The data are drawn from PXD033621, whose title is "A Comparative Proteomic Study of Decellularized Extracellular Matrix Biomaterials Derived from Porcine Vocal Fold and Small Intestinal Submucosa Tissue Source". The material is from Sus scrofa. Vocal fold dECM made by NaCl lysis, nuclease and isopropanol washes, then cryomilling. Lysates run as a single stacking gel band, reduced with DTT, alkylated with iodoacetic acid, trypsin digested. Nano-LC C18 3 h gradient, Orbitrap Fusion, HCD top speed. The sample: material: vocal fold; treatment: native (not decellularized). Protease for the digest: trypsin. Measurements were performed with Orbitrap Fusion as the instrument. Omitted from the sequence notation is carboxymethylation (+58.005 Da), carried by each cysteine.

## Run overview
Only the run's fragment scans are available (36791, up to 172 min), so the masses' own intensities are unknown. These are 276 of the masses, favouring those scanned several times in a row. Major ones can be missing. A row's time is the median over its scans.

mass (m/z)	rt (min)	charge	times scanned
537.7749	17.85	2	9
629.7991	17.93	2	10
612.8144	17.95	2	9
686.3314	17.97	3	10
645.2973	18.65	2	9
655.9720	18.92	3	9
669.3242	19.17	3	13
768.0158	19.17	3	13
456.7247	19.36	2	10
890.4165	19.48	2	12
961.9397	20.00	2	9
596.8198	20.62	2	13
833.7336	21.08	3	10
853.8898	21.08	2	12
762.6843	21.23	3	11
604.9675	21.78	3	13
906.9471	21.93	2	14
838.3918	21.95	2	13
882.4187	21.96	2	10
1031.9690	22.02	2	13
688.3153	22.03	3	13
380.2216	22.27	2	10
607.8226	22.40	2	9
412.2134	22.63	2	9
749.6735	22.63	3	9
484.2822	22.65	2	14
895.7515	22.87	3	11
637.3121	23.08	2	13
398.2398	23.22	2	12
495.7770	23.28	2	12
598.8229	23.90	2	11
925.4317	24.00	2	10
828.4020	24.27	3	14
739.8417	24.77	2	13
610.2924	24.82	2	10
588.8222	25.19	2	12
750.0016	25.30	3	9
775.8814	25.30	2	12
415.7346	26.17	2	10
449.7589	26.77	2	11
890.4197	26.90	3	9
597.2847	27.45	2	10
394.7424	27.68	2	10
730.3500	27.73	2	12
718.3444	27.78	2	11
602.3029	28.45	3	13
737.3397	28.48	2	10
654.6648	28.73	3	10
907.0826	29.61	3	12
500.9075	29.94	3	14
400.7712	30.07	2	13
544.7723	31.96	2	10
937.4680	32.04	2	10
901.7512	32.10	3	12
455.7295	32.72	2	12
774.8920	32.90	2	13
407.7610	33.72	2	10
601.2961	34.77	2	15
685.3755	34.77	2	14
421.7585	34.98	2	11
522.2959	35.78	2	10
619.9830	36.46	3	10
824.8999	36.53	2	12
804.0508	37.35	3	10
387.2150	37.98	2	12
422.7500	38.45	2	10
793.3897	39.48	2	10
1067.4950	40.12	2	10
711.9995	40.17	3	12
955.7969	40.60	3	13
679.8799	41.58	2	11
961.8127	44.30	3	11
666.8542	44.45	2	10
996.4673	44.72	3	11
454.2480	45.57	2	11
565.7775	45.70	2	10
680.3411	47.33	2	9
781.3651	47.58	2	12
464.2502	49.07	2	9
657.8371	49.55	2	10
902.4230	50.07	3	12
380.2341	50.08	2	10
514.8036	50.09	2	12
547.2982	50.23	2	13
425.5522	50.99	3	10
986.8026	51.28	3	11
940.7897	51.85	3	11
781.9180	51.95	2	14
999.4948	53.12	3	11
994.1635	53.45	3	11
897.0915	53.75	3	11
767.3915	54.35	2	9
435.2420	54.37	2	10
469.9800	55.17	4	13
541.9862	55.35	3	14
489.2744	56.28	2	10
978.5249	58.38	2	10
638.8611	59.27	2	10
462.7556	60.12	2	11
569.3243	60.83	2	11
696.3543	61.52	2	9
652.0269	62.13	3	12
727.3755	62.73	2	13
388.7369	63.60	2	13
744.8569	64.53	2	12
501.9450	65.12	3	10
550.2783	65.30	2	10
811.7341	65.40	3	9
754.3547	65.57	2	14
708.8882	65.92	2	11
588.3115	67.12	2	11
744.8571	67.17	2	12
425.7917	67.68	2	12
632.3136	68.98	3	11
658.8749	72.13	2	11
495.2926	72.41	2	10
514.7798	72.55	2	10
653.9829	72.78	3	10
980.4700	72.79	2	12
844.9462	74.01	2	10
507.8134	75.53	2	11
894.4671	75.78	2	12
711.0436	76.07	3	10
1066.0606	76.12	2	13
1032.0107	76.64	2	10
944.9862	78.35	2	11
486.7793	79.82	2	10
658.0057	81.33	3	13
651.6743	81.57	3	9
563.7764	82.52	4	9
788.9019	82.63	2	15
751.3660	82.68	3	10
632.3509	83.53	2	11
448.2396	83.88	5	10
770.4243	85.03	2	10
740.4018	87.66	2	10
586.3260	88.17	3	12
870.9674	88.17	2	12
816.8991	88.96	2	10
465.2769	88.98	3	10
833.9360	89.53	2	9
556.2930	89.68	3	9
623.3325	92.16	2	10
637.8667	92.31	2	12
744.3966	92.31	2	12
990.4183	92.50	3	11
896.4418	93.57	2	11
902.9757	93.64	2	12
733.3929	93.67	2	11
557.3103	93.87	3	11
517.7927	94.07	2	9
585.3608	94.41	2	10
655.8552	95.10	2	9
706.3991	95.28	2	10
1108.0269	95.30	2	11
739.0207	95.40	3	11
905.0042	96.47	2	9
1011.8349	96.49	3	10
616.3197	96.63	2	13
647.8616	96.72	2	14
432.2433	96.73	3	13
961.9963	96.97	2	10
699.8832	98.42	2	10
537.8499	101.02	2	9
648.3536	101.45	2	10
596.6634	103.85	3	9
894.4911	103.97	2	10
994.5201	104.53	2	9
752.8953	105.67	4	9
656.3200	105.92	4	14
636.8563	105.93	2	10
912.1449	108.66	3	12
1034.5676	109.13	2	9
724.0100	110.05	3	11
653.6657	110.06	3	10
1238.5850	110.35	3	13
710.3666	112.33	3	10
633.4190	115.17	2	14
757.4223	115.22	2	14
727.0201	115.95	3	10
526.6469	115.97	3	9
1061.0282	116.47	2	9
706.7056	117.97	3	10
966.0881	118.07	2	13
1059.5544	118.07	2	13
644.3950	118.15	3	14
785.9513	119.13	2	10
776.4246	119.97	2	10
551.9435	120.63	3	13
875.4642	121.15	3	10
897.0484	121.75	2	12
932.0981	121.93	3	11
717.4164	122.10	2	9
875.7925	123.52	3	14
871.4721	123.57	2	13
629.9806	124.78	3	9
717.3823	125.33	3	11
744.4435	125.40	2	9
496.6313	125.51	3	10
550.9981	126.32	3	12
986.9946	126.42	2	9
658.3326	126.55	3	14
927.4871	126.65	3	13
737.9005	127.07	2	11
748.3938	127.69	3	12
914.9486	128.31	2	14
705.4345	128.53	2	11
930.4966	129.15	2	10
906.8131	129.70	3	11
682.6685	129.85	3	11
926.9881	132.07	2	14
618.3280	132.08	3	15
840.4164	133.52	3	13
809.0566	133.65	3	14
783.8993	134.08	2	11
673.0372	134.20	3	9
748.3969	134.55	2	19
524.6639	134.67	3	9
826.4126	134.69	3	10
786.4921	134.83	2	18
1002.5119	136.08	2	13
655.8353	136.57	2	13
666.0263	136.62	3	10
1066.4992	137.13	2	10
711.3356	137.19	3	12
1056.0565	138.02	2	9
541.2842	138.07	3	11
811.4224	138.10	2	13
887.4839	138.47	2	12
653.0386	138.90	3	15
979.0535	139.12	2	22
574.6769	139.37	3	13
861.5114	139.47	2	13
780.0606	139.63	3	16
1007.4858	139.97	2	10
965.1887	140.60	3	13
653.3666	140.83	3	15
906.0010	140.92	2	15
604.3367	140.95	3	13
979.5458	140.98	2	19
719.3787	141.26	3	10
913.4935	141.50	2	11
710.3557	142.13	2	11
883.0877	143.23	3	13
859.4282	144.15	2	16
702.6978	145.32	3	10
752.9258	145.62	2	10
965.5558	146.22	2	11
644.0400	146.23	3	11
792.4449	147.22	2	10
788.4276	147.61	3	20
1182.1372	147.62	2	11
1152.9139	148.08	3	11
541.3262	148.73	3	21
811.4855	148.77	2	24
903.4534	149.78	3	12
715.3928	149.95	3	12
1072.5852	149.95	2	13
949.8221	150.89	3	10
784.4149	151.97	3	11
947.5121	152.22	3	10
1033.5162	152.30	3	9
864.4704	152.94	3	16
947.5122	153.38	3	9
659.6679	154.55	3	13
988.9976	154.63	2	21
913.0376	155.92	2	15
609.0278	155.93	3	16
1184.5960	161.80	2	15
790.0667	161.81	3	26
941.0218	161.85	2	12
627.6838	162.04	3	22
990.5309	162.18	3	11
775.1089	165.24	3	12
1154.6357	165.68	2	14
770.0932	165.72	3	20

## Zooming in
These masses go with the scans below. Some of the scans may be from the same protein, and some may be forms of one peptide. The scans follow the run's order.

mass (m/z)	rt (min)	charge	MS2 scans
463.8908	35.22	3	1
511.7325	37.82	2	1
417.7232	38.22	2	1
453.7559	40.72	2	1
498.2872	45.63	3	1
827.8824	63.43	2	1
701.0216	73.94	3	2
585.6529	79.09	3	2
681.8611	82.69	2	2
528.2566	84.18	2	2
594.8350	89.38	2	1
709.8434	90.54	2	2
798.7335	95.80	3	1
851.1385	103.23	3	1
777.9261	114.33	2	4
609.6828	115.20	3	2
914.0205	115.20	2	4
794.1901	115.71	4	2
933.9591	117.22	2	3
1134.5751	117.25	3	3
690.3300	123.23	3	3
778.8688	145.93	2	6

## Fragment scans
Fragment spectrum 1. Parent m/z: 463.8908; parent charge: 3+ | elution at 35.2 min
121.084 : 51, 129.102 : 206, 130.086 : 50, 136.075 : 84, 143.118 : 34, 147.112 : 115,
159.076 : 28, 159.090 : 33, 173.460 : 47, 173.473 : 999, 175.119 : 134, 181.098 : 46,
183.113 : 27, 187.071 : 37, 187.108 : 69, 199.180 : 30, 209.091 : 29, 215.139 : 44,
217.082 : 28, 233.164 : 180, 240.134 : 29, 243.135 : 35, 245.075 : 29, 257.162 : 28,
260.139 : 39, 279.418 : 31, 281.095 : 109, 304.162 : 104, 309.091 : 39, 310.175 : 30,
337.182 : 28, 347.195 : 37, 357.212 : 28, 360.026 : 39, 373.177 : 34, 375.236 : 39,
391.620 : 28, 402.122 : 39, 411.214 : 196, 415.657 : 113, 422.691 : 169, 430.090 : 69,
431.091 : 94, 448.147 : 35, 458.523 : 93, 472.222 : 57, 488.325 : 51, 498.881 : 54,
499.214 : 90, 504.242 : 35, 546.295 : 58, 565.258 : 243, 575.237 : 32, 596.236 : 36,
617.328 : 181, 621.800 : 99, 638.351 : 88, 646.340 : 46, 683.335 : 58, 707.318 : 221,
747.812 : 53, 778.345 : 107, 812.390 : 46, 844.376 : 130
Ranking:
#1 FLGEVHCGTNVR [confident, 99%]
Labelled peaks: {"y1": 175.119, "y6": 707.318, "y8^2+": 472.222, "y10^2+": 565.258, "y11^2+": 621.800, "b5": 546.295, "b7": 844.376, "b7^2+": 422.691, "y2-NH3": 257.162, "a2": 233.164}

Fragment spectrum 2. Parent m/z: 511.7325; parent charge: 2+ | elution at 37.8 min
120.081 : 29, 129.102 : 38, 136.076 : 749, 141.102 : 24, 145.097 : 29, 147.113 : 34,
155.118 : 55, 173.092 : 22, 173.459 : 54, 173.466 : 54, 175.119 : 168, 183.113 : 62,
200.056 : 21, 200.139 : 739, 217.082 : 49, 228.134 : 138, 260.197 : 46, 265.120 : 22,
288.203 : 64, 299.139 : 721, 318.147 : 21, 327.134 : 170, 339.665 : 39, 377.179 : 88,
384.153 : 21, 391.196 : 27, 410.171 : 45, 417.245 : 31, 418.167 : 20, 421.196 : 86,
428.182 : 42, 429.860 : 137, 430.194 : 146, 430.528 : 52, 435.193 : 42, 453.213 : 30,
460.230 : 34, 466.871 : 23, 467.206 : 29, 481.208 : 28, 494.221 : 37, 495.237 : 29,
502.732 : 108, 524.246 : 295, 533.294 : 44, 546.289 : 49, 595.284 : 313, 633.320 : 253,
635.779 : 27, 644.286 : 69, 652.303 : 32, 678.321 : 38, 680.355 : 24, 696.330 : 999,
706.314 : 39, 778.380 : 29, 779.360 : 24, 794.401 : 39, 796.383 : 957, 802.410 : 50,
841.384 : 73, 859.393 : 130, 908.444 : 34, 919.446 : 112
Ranking:
#1 YYTAFSDR [confident, 99%]
Labelled peaks: {"y1": 175.119, "y3": 377.179, "y4": 524.246, "y5": 595.284, "y6": 696.330, "y7": 859.393, "b2": 327.134, "b3": 428.182, "y6-H2O": 678.321, "y6-H2O^2+": 339.665, "y7-H2O": 841.384, "y7-H2O^2+": 421.196, "b3-H2O": 410.171, "b4-H2O": 481.208, "a2": 299.139, "precursor-H2O^2+": 502.732, "int(TA-CO)": 145.097, "int(TA)": 173.092, "int(YT)": 265.120, "immonium F": 120.081, "immonium Y": 136.076}
Probably mixed in: NIYSEELR, 2+, precursor 512.26. Ions: b2 228.134, y2 288.203, b3 391.196, y3 417.245, y4 546.289, y5 633.320, y6 796.383

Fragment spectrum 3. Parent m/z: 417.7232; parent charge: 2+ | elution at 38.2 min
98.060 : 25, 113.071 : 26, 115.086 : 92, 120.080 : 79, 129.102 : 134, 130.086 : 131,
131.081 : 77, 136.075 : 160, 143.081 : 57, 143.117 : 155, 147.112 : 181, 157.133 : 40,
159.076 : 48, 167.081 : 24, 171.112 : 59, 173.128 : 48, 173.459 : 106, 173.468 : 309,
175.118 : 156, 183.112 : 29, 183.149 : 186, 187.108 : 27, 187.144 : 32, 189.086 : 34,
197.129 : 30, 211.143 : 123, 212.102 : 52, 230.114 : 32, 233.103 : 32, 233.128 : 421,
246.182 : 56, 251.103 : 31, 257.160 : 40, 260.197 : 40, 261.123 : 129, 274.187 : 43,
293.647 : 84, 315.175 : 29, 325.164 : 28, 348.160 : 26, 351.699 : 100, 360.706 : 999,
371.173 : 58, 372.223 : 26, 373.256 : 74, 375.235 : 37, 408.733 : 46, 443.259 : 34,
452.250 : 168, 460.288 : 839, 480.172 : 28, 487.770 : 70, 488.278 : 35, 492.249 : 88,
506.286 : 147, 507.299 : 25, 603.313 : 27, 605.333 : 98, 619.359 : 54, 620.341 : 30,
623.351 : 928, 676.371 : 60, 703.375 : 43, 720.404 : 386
Ranking:
#1 ASALACLK [fairly confident, 90%]
Labelled peaks: {"y1": 147.112, "y2": 260.197, "y4": 492.249, "y5": 605.333, "y6": 676.371, "b2": 159.076, "b3": 230.114, "y1-H2O": 129.102, "y1-NH3": 130.086, "b3-H2O": 212.102, "a2": 131.081}
Probably mixed in: LPYSVVR, 2+, precursor 417.25. Ions: y1 175.118, b2 211.143, y2 274.187, y3 373.256, y4 460.288, y5 623.351, y6 720.404

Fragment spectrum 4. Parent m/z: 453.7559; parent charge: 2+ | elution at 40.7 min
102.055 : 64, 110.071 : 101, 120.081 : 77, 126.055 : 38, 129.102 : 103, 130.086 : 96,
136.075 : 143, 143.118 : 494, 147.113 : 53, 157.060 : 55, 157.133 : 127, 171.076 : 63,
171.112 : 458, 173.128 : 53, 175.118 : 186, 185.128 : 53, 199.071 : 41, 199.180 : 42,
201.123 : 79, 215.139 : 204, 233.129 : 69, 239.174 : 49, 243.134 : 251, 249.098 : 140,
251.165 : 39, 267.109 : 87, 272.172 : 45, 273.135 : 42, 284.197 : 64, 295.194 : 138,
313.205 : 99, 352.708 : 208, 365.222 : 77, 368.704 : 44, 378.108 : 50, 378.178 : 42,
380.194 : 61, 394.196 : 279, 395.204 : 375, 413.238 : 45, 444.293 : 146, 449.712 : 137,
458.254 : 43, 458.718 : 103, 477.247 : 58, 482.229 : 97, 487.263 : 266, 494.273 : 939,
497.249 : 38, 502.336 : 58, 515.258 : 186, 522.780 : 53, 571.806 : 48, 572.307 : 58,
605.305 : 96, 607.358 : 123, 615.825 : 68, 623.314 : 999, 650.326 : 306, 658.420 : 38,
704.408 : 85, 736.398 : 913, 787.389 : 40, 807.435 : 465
Ranking:
#1 VAIEVGYR [confident, 99%]
Labelled peaks: {"y1": 175.118, "y3": 395.204, "y4": 494.273, "y5": 623.314, "y6": 736.398, "y6^2+": 368.704, "y7": 807.435, "b2": 171.112, "b3": 284.197, "b4": 413.238, "y3-NH3": 378.178, "y4-NH3": 477.247, "y5-H2O": 605.305, "a2": 143.118, "int(AI-CO)": 157.133, "int(AI)": 185.128, "int(IE-CO)": 215.139, "int(IE)": 243.134, "immonium E": 102.055, "immonium Y": 136.075}

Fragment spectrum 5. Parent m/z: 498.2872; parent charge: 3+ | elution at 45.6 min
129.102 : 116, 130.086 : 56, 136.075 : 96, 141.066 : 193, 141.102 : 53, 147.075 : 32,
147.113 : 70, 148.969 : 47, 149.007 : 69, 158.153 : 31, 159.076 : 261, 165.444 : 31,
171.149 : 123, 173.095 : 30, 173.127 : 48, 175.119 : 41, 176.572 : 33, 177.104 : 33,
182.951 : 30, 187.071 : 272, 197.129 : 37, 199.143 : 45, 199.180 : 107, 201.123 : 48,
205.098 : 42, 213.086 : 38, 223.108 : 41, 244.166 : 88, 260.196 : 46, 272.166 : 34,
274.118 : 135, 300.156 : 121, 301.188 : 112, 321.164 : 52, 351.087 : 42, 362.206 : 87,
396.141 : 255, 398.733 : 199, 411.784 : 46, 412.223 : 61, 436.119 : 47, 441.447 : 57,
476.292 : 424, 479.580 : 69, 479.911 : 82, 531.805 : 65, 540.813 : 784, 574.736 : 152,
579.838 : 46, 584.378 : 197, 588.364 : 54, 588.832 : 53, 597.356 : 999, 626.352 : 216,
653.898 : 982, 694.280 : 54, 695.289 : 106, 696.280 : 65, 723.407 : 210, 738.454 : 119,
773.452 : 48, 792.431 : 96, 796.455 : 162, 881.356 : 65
Ranking:
#1 GELLEGRPLVQGPK [confident, 99%]
Labelled peaks: {"y1": 147.113, "y2": 244.166, "y3": 301.188, "y7": 738.454, "y9^2+": 476.292, "y10^2+": 540.813, "y11^2+": 597.356, "y12^2+": 653.898, "b2": 187.071, "b3": 300.156, "y1-H2O": 129.102, "y1-NH3": 130.086, "y4-NH3": 412.223, "y10-H2O^2+": 531.805, "a2": 159.076}

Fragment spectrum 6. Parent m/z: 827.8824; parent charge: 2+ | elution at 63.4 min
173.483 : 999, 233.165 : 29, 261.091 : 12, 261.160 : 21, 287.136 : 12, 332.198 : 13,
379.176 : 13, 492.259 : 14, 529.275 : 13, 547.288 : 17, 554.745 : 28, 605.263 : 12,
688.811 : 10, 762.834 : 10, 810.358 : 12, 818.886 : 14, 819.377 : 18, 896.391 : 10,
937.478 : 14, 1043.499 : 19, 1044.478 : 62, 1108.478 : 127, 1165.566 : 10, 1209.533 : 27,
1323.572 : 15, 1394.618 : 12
Ranking:
#1 IFANTPDSGCVLGM(+15.99)R [confident, 99%]
Labelled peaks: {"y3": 379.176, "y4": 492.259, "y8": 896.391, "y10": 1108.478, "y10^2+": 554.745, "y11": 1209.533, "y11^2+": 605.263, "y12": 1323.572, "y13": 1394.618, "b2": 261.160, "b3": 332.198, "b5": 547.288, "y10-CH4SO": 1044.478, "y13-H2O^2+": 688.811, "y14-NH3^2+": 762.834, "b5-H2O": 529.275, "a2": 233.165, "precursor-H2O^2+": 818.886, "precursor-NH3^2+": 819.377, "int(ANT)": 287.136}

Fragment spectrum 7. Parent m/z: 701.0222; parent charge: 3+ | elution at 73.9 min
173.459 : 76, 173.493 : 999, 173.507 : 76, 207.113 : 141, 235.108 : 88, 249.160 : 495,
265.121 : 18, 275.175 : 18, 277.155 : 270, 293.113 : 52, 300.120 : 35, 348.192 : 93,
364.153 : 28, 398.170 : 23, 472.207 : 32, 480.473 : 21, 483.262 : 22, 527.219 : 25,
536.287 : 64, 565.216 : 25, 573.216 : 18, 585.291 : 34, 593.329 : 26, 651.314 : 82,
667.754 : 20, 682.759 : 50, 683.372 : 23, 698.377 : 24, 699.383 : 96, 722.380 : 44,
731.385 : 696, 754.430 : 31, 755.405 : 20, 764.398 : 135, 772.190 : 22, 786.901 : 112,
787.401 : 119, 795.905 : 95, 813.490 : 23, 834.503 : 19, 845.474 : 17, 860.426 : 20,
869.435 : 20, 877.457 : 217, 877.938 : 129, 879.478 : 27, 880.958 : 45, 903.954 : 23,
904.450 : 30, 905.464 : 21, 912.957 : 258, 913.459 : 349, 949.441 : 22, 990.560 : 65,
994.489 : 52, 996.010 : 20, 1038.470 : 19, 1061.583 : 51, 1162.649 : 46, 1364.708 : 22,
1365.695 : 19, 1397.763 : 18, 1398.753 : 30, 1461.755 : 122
Ranking:
#1 LYAYEPSDTALLLDNM(+15.99)KK [confident, 99%]
Labelled peaks: {"y4": 536.287, "y5": 651.314, "y6": 764.398, "y8": 990.560, "y10": 1162.649, "y12": 1364.708, "y13": 1461.755, "y13^2+": 731.385, "y14^2+": 795.905, "y15^3+": 585.291, "y16^2+": 912.957, "y17^2+": 994.489, "b2": 277.155, "b3": 348.192, "y13-CH4SO": 1397.763, "y13-CH4SO^2+": 699.383, "y13-H2O^2+": 722.380, "y14-H2O^2+": 786.901, "y16-CH4SO^2+": 880.958, "y16-H2O^2+": 903.954, "y16-NH3^2+": 904.450, "a2": 249.160, "int(YA-CO)": 207.113, "int(YA)": 235.108, "int(YE-CO)": 265.121, "int(YE)": 293.113, "int(PSD)": 300.120, "int(AYE)": 364.153, "int(YAY)": 398.170, "int(PSDTA)": 472.207, "y14-H2O^2+ iso1": 787.401, "y16^2+ iso1": 913.459}

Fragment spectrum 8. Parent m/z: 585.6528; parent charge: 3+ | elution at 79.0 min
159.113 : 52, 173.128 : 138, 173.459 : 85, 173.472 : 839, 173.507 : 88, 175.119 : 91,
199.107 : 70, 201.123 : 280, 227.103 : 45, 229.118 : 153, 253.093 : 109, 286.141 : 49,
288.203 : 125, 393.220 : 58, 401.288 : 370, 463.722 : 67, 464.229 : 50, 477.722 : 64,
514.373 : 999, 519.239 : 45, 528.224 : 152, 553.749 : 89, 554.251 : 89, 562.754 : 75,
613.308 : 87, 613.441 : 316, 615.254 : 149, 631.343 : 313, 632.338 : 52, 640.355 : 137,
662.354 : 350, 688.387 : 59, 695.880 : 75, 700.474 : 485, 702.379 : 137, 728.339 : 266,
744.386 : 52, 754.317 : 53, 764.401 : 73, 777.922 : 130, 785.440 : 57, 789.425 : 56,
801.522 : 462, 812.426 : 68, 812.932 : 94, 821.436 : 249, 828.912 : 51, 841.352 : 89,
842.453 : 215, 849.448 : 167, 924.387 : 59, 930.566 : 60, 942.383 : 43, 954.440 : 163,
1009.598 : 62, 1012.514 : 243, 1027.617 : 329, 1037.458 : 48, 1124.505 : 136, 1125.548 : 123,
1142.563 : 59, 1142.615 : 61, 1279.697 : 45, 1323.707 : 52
Ranking:
#1 LSFQHDPETSVLILR [confident, 99%]
Labelled peaks: {"y1": 175.119, "y2": 288.203, "y3": 401.288, "y4": 514.373, "y5": 613.441, "y6": 700.474, "y7": 801.522, "y8": 930.566, "y9": 1027.617, "y11": 1279.697, "y11^2+": 640.355, "y13^2+": 777.922, "y14^2+": 821.436, "b2": 201.123, "b5": 613.308, "b6": 728.339, "b8": 954.440, "b8^2+": 477.722, "y9-H2O": 1009.598, "y14-H2O^2+": 812.426, "b9-H2O^2+": 519.239, "b10-H2O": 1124.505, "b10-H2O^2+": 562.754, "a2": 173.128, "int(PE-CO)": 199.107, "int(PE)": 227.103, "int(HD)": 253.093, "int(FQHD)": 528.224, "y14-H2O^2+ iso1": 812.932}

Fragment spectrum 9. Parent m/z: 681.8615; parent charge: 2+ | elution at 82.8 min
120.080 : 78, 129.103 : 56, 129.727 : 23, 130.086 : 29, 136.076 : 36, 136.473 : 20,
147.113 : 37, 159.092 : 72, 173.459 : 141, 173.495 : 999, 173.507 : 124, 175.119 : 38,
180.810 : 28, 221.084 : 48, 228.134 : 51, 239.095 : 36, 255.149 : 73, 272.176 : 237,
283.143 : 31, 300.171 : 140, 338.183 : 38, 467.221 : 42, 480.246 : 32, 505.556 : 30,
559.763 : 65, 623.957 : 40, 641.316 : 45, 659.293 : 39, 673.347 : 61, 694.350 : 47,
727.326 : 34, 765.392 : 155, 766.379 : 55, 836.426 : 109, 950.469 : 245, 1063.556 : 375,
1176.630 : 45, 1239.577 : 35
Ranking:
#1 WLLNAAQVEYR [confident, 99%]
Labelled peaks: {"y1": 175.119, "y2": 338.183, "y3": 467.221, "y5": 694.350, "y6": 765.392, "y7": 836.426, "y8": 950.469, "y9": 1063.556, "y10": 1176.630, "b2": 300.171, "a2": 272.176, "precursor-NH3^2+": 673.347, "int(LN)": 228.134, "immonium Y": 136.076, "immonium W": 159.092}

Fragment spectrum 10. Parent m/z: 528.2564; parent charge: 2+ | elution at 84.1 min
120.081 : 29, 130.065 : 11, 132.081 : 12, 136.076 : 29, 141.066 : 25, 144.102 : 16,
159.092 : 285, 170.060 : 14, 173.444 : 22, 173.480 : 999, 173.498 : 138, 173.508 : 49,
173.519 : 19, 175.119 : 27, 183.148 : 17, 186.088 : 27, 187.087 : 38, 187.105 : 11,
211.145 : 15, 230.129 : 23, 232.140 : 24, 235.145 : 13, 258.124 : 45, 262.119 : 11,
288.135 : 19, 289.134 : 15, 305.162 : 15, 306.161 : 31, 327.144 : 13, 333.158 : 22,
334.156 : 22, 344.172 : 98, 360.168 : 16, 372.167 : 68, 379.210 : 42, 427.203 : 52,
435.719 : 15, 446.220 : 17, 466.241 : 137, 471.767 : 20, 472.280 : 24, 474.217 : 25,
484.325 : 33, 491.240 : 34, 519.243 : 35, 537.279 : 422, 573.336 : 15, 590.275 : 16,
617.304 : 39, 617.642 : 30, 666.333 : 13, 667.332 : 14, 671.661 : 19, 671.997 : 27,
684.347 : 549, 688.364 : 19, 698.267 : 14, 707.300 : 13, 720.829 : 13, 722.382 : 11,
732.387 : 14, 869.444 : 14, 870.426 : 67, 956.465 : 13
Ranking:
#1 GGAWFASFGR [confident, 99%]
Labelled peaks: {"y1": 175.119, "y2": 232.140, "y3": 379.210, "y4": 466.241, "y5": 537.279, "y6": 684.347, "y7": 870.426, "y7^2+": 435.719, "b3": 186.088, "b4": 372.167, "b6": 590.275, "y6-H2O": 666.333, "y7-NH3^2+": 427.203, "a4": 344.172, "int(AW-CO)": 230.129, "int(AW)": 258.124, "int(WF-CO)": 306.161, "int(WF)": 334.156, "immonium F": 120.081, "immonium W": 159.092}

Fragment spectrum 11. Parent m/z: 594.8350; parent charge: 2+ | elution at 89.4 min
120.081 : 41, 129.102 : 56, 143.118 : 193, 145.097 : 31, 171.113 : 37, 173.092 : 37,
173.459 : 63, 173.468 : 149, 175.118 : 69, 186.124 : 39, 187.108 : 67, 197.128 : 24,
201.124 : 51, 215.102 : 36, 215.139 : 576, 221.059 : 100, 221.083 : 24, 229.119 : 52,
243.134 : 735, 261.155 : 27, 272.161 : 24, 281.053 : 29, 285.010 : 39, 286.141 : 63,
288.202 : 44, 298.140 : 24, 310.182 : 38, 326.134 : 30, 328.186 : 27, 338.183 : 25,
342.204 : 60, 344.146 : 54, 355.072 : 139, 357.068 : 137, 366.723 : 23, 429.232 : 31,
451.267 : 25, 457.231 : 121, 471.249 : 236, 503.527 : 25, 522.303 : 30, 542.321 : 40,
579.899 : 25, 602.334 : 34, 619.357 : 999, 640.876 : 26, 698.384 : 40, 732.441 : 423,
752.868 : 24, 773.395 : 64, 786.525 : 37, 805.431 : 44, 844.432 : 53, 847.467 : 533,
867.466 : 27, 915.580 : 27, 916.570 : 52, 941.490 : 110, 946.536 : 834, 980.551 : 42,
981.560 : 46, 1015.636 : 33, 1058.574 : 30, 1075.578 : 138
Ranking:
#1 IEVDLPALYR [confident, 99%]
Labelled peaks: {"y1": 175.118, "y2": 338.183, "y3": 451.267, "y4": 522.303, "y5": 619.357, "y5^2+": 310.182, "y6": 732.441, "y6^2+": 366.723, "y7": 847.467, "y8": 946.536, "y9": 1075.578, "b2": 243.134, "b3": 342.204, "b4": 457.231, "y5-NH3": 602.334, "a2": 215.139, "a4": 429.232, "int(VD-CO)": 187.108, "int(EV-CO)": 201.124, "int(VD)": 215.102, "int(EV)": 229.119, "int(EVD-H2O)": 326.134, "int(VDL)": 328.186, "int(EVD)": 344.146}

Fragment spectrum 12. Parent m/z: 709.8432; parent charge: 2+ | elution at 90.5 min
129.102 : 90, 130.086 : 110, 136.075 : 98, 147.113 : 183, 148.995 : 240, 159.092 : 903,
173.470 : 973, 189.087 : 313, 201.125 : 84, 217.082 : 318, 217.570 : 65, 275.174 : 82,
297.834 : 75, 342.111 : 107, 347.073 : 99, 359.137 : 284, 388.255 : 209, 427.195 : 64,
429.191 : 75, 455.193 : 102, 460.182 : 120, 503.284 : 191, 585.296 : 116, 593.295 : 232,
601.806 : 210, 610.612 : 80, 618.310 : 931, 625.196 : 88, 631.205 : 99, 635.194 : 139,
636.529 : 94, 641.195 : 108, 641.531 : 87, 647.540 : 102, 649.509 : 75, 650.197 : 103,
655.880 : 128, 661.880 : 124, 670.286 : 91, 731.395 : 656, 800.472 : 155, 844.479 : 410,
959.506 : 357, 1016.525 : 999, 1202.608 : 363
Ranking:
#1 SEWGDLLN(+0.98)DLQK [confident, 99%]
Labelled peaks: {"y1": 147.113, "y2": 275.174, "y3": 388.255, "y4": 503.284, "y5": 618.310, "y6": 731.395, "y7": 844.479, "y8": 959.506, "y9": 1016.525, "y10": 1202.608, "y10^2+": 601.806, "b2": 217.082, "b4": 460.182, "y1-H2O": 129.102, "y1-NH3": 130.086, "y10-NH3^2+": 593.295, "b6-H2O": 670.286, "a2": 189.087, "int(WGD)": 359.137, "immonium W": 159.092}

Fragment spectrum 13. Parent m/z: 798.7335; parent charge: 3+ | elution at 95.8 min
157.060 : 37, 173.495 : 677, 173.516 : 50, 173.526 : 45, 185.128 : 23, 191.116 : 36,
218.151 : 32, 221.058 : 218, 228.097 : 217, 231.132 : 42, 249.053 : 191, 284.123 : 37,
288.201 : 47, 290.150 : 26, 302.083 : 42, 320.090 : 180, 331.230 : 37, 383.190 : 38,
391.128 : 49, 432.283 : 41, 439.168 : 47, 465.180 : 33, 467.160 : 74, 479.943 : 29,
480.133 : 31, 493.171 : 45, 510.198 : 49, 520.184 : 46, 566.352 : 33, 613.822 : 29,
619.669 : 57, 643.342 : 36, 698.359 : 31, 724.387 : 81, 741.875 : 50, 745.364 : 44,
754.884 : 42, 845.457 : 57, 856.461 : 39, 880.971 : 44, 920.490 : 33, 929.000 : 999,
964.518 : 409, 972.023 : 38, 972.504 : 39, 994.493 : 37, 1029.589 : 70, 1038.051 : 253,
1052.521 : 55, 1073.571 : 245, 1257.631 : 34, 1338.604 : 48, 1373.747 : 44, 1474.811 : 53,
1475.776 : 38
Ranking:
#1 SCAFAPADVTSEKDVQAALTLAK [fairly confident, 90%]
Labelled peaks: {"y2": 218.151, "y3": 331.230, "y4": 432.283, "y10": 1029.589, "y13": 1373.747, "y14": 1474.811, "y18^2+": 929.000, "y19^2+": 964.518, "y20^2+": 1038.051, "y21^2+": 1073.571, "b2": 249.053, "b3": 320.090, "b4": 467.160, "y18-NH3^2+": 920.490, "b3-H2O": 302.083, "b5-H2O": 520.184, "a2": 221.058, "int(AL)": 185.128, "int(PAD)": 284.123, "int(AFA)": 290.150, "int(PADV)": 383.190}

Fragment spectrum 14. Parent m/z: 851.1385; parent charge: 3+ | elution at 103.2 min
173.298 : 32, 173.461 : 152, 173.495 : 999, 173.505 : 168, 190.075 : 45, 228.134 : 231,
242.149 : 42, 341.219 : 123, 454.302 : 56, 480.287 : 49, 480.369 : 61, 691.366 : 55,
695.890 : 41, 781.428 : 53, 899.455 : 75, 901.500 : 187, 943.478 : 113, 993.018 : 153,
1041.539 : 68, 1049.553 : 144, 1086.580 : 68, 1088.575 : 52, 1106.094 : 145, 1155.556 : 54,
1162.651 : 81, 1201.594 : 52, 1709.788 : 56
Ranking:
#1 LNIIIVAEGAIDKN(+0.98)GQPITSENIK [fairly confident, 85%]
#2 something unlisted [doubtful, 15%]
Labelled peaks: {"y6": 691.366, "y8": 901.500, "y10": 1086.580, "y11": 1201.594, "y18^2+": 943.478, "y19^2+": 993.018, "y20^2+": 1049.553, "y21^2+": 1106.094, "y22^2+": 1162.651, "b2": 228.134, "b3": 341.219, "b4": 454.302, "y17-NH3^2+": 899.455, "int(GAI)": 242.149}

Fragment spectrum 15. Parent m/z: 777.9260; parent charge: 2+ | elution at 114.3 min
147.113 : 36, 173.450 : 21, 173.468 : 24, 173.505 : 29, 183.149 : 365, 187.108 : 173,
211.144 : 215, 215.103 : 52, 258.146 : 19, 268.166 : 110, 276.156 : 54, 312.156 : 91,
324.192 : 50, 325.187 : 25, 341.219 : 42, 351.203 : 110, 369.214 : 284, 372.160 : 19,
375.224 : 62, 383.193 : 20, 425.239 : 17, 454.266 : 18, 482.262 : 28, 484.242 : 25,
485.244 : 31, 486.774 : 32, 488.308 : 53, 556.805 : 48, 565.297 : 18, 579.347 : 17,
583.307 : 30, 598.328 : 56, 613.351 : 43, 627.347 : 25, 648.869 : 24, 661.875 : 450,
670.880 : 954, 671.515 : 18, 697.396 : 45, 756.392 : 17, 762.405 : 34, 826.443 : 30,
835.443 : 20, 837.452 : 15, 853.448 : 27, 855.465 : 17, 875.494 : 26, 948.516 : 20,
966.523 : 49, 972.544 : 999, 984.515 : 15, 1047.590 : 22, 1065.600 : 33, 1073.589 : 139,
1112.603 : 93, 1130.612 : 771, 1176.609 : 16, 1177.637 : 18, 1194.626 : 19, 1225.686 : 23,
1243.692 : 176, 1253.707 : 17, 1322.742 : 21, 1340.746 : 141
Ranking:
#1 DVPLGTPLCIIVEK [confident, 99%]
Labelled peaks: {"y1": 147.113, "y2": 276.156, "y3": 375.224, "y4": 488.308, "y6": 762.405, "y7": 875.494, "y8": 972.544, "y8^2+": 486.774, "y9": 1073.589, "y10": 1130.612, "y11": 1243.692, "y12": 1340.746, "y12^2+": 670.880, "b2": 215.103, "b3": 312.156, "b4": 425.239, "b5": 482.262, "b6": 583.307, "y2-H2O": 258.146, "y10-H2O": 1112.603, "y10-H2O^2+": 556.805, "y11-H2O": 1225.686, "y11-H2O^2+": 613.351, "y12-H2O": 1322.742, "y12-H2O^2+": 661.875, "b6-H2O": 565.297, "a2": 187.108, "a5": 454.266, "int(PL-CO)": 183.149, "int(PL)": 211.144, "int(PLG)": 268.166, "int(PLGT)": 369.214, "int(PLC)": 372.160, "int(PLCI)": 485.244, "int(PLGTPL)": 579.347, "int(PLCII)": 598.328, "int(PLCIIV)": 697.396}

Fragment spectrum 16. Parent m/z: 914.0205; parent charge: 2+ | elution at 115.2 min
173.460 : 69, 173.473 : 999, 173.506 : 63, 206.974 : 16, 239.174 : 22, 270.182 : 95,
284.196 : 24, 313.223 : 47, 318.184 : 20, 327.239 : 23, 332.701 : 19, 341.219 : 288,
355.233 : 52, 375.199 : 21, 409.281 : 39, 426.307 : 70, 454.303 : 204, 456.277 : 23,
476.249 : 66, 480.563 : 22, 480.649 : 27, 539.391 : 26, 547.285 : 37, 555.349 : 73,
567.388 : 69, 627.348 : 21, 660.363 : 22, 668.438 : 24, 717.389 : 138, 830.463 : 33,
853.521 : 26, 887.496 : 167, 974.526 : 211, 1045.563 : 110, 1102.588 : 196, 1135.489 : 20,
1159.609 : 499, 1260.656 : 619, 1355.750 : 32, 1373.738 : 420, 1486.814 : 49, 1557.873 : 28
Ranking:
#1 GLVAIITGGASGLGLATAER [confident, 99%]
Labelled peaks: {"y3": 375.199, "y4": 476.249, "y5": 547.285, "y6": 660.363, "y7": 717.389, "y9": 887.496, "y10": 974.526, "y11": 1045.563, "y12": 1102.588, "y13": 1159.609, "y14": 1260.656, "y15": 1373.738, "y16": 1486.814, "y17": 1557.873, "b3": 270.182, "b4": 341.219, "b5": 454.303, "b6": 567.388, "b7": 668.438, "b10": 853.521, "a4": 313.223, "a5": 426.307, "a6": 539.391, "int(LVA)": 284.196, "int(LGLA)": 355.233}

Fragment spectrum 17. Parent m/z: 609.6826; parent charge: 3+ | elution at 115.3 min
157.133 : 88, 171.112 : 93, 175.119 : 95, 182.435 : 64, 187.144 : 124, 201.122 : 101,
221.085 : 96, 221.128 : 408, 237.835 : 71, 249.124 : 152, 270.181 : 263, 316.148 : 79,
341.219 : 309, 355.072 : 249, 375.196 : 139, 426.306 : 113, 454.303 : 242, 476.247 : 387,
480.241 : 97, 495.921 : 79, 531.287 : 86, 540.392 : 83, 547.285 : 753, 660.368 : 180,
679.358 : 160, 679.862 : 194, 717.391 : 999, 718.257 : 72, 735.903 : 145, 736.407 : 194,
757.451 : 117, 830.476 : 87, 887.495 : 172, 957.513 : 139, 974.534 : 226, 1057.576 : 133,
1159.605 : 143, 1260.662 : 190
The same neutral mass as scan 16, at another charge and at about the same time. Recurring here: scan 16's y4, y5, y6, y7, y9, y10, y13 and y14.
Ranking:
#1 GLVAIITGGASGLGLATAER [confident, 99%]
Labelled peaks: {"y1": 175.119, "y3": 375.196, "y4": 476.247, "y5": 547.285, "y6": 660.368, "y7": 717.391, "y8": 830.476, "y9": 887.495, "y10": 974.534, "y13": 1159.605, "y14": 1260.662, "b2": 171.112, "b3": 270.181, "b4": 341.219, "b5": 454.303, "y10-NH3": 957.513, "a5": 426.306}

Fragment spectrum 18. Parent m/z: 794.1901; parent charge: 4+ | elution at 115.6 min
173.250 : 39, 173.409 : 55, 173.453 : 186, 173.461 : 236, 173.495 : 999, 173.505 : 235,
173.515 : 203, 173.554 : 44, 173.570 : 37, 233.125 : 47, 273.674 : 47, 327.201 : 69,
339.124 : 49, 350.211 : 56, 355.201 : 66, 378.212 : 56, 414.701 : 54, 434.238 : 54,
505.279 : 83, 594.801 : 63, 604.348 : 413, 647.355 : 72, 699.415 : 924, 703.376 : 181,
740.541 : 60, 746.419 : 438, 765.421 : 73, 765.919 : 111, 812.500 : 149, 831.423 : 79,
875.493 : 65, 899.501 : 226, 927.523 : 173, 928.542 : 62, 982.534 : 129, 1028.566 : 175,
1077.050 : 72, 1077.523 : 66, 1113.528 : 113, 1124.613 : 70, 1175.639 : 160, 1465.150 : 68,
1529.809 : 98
Ranking:
#1 AAPPPAAAVPPPSPGVAPVPTGVFTDIPISNIR [fairly confident, 90%]
Labelled peaks: {"y6": 699.415, "y6^2+": 350.211, "y7": 812.500, "y8": 927.523, "y9": 1028.566, "y10": 1175.639, "y14": 1529.809, "y14^2+": 765.421, "b5": 434.238, "b6": 505.279, "b8": 647.355, "b9": 746.419, "b13": 1124.613, "int(VPTG)": 355.201, "y14^2+ iso1": 765.919}

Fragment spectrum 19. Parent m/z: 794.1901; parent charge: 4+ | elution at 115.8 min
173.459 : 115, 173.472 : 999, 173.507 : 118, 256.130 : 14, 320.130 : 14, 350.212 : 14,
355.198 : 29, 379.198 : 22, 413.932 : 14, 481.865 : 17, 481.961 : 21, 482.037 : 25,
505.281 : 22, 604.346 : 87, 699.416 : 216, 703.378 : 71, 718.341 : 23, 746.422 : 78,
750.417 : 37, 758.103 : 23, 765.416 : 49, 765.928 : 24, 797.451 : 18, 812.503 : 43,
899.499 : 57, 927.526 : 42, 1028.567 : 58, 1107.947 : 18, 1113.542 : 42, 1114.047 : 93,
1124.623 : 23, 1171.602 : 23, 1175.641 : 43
Same precursor as scan 18 and at about the same time. The peaks in common include scan 18's b13, y6, y6^2+, y7, y8, y9, y10 and y14^2+.
Ranking:
#1 AAPPPAAAVPPPSPGVAPVPTGVFTDIPISNIR [fairly confident, 90%]
Labelled peaks: {"y6": 699.416, "y6^2+": 350.212, "y7": 812.503, "y8": 927.526, "y9": 1028.567, "y10": 1175.641, "y14^2+": 765.416, "b6": 505.281, "b9": 746.422, "b13": 1124.623, "int(PTG)": 256.130, "int(VPTG)": 355.198, "int(PPPS)": 379.198}

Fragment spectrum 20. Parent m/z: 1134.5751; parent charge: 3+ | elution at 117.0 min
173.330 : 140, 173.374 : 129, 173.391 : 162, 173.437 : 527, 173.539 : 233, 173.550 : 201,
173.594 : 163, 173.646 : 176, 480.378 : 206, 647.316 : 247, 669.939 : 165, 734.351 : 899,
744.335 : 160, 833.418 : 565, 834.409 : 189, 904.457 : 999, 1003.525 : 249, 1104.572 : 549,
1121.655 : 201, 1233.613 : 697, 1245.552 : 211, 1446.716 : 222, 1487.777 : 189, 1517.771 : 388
Ranking:
#1 LKPPFPADVGVFGCPTTVANVETVAVSPTICR [fairly confident, 90%]
Labelled peaks: {"y5": 647.316, "y6": 734.351, "y7": 833.418, "y8": 904.457, "y9": 1003.525, "y10": 1104.572, "y11": 1233.613, "y13": 1446.716, "y14": 1517.771, "b16-NH3^2+": 834.409}

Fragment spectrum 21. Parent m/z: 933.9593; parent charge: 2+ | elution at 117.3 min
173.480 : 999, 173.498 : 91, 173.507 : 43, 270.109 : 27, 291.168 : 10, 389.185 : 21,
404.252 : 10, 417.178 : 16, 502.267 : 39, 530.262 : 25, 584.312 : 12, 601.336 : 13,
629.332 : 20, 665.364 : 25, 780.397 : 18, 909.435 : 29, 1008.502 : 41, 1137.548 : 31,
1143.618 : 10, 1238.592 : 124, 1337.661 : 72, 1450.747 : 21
Ranking:
#1 GPDFLVTEVEN(+0.98)GGFLGSK [confident, 99%]
Labelled peaks: {"y3": 291.168, "y4": 404.252, "y7": 665.364, "y8": 780.397, "y9": 909.435, "y10": 1008.502, "y11": 1137.548, "y12": 1238.592, "y13": 1337.661, "y14": 1450.747, "b3": 270.109, "b4": 417.178, "b5": 530.262, "b6": 629.332, "a4": 389.185, "a5": 502.267, "a6": 601.336}

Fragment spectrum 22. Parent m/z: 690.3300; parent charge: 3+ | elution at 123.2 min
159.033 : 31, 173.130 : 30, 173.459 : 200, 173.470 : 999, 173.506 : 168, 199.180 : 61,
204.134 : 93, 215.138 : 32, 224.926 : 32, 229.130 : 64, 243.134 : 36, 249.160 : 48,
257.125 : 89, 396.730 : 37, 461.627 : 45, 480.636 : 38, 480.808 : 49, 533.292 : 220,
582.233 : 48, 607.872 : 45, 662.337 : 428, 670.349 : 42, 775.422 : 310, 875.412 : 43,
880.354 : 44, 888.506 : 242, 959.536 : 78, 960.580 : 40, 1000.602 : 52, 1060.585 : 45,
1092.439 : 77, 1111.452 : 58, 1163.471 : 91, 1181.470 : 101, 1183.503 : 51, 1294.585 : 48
Ranking:
#1 GAGAYICGEETALIESIEGK [fairly confident, 90%]
Labelled peaks: {"y2": 204.134, "y5": 533.292, "y6": 662.337, "y7": 775.422, "y8": 888.506, "y9": 959.536, "y10": 1060.585, "b4": 257.125, "b9": 880.354, "b12": 1181.470, "b13": 1294.585, "b11-H2O": 1092.439, "b12-H2O": 1163.471, "a4": 229.130, "int(IE-CO)": 215.138, "int(IE)": 243.134}

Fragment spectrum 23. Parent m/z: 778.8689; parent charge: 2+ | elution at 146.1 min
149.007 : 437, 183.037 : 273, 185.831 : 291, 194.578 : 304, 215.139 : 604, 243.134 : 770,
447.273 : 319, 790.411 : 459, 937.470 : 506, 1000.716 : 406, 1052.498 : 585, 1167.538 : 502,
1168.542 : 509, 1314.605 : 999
Ranking:
#1 IEFDDFVECLLR [fairly confident, 90%]
Labelled peaks: {"y6": 790.411, "y7": 937.470, "y8": 1052.498, "y9": 1167.538, "y10": 1314.605, "b2": 243.134, "a2": 215.139, "y9 iso1": 1168.542}

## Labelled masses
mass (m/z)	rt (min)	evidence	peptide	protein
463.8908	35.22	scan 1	FLGEVHCGTNVR	Protein-arginine deiminase (A0A8D1EJ03)
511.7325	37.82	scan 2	YYTAFSDR	UGT1A6
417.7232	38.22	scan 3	ASALACLK	DLAT
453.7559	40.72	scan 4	VAIEVGYR	NADP-dependent oxidoreductase domain-containing protein (A0A4X1T4F9)
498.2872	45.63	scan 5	GELLEGRPLVQGPK	NADH dehydrogenase ubiquinone flavoprotein 3, mitochondrial isoform X1 (A0A480JTE4)
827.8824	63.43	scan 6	IFANTPDSGCVLGM(+15.99)R	PFKM
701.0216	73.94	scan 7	LYAYEPSDTALLLDNM(+15.99)KK	AGR2
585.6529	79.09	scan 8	LSFQHDPETSVLILR	GANAB
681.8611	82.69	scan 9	WLLNAAQVEYR	UGT1A6
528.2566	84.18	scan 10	GGAWFASFGR	NDUFV1
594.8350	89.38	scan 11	IEVDLPALYR	UGT1A6
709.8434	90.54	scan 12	SEWGDLLN(+0.98)DLQK	PFKM
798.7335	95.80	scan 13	SCAFAPADVTSEKDVQAALTLAK	HSD17B10
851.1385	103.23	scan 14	LNIIIVAEGAIDKN(+0.98)GQPITSENIK	a variant or close relative of PFKM
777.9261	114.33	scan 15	DVPLGTPLCIIVEK	DLAT
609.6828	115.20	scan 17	GLVAIITGGASGLGLATAER	HSD17B10
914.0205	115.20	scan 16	GLVAIITGGASGLGLATAER	HSD17B10
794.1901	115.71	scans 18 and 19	AAPPPAAAVPPPSPGVAPVPTGVFTDIPISNIR	DLAT
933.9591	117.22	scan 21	GPDFLVTEVEN(+0.98)GGFLGSK	PKM
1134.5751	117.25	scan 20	LKPPFPADVGVFGCPTTVANVETVAVSPTICR	NDUFV1
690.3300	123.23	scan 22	GAGAYICGEETALIESIEGK	NDUFV1
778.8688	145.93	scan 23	IEFDDFVECLLR	NDUFS5

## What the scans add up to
- Scans 2, 9 and 11: 3 peptides of glucuronosyltransferase (UGT1A6, A0A8D2A0Q9). These scans cover residues 103-113, 195-202 and 239-248 of its 815 residues.
- Scans 3, 15, 18 and 19: 3 peptides of Acetyltransferase component of pyruvate dehydrogenase complex (DLAT, A0A5G2R3I6). These scans cover residues 303-316, 417-449 and 503-510 of its 667 residues.
- Scans 6, 12 and 14: 3 peptides of ATP-dependent 6-phosphofructokinase, muscle type (PFKM, Q2HYU2) or of its close relatives.
- Scans 10, 20 and 22: 3 peptides of NADH dehydrogenase [ubiquinone] flavoprotein 1, mitochondrial (NDUFV1, A0A8D1GLK1). These scans cover residues 200-219, 225-256 and 258-267 of its 464 residues.
- Scans 13, 16 and 17: 2 peptides of 3-hydroxyacyl-CoA dehydrogenase type-2 (HSD17B10, A0A8D1WB63). These scans cover residues 42-61 and 89-111 of its 293 residues.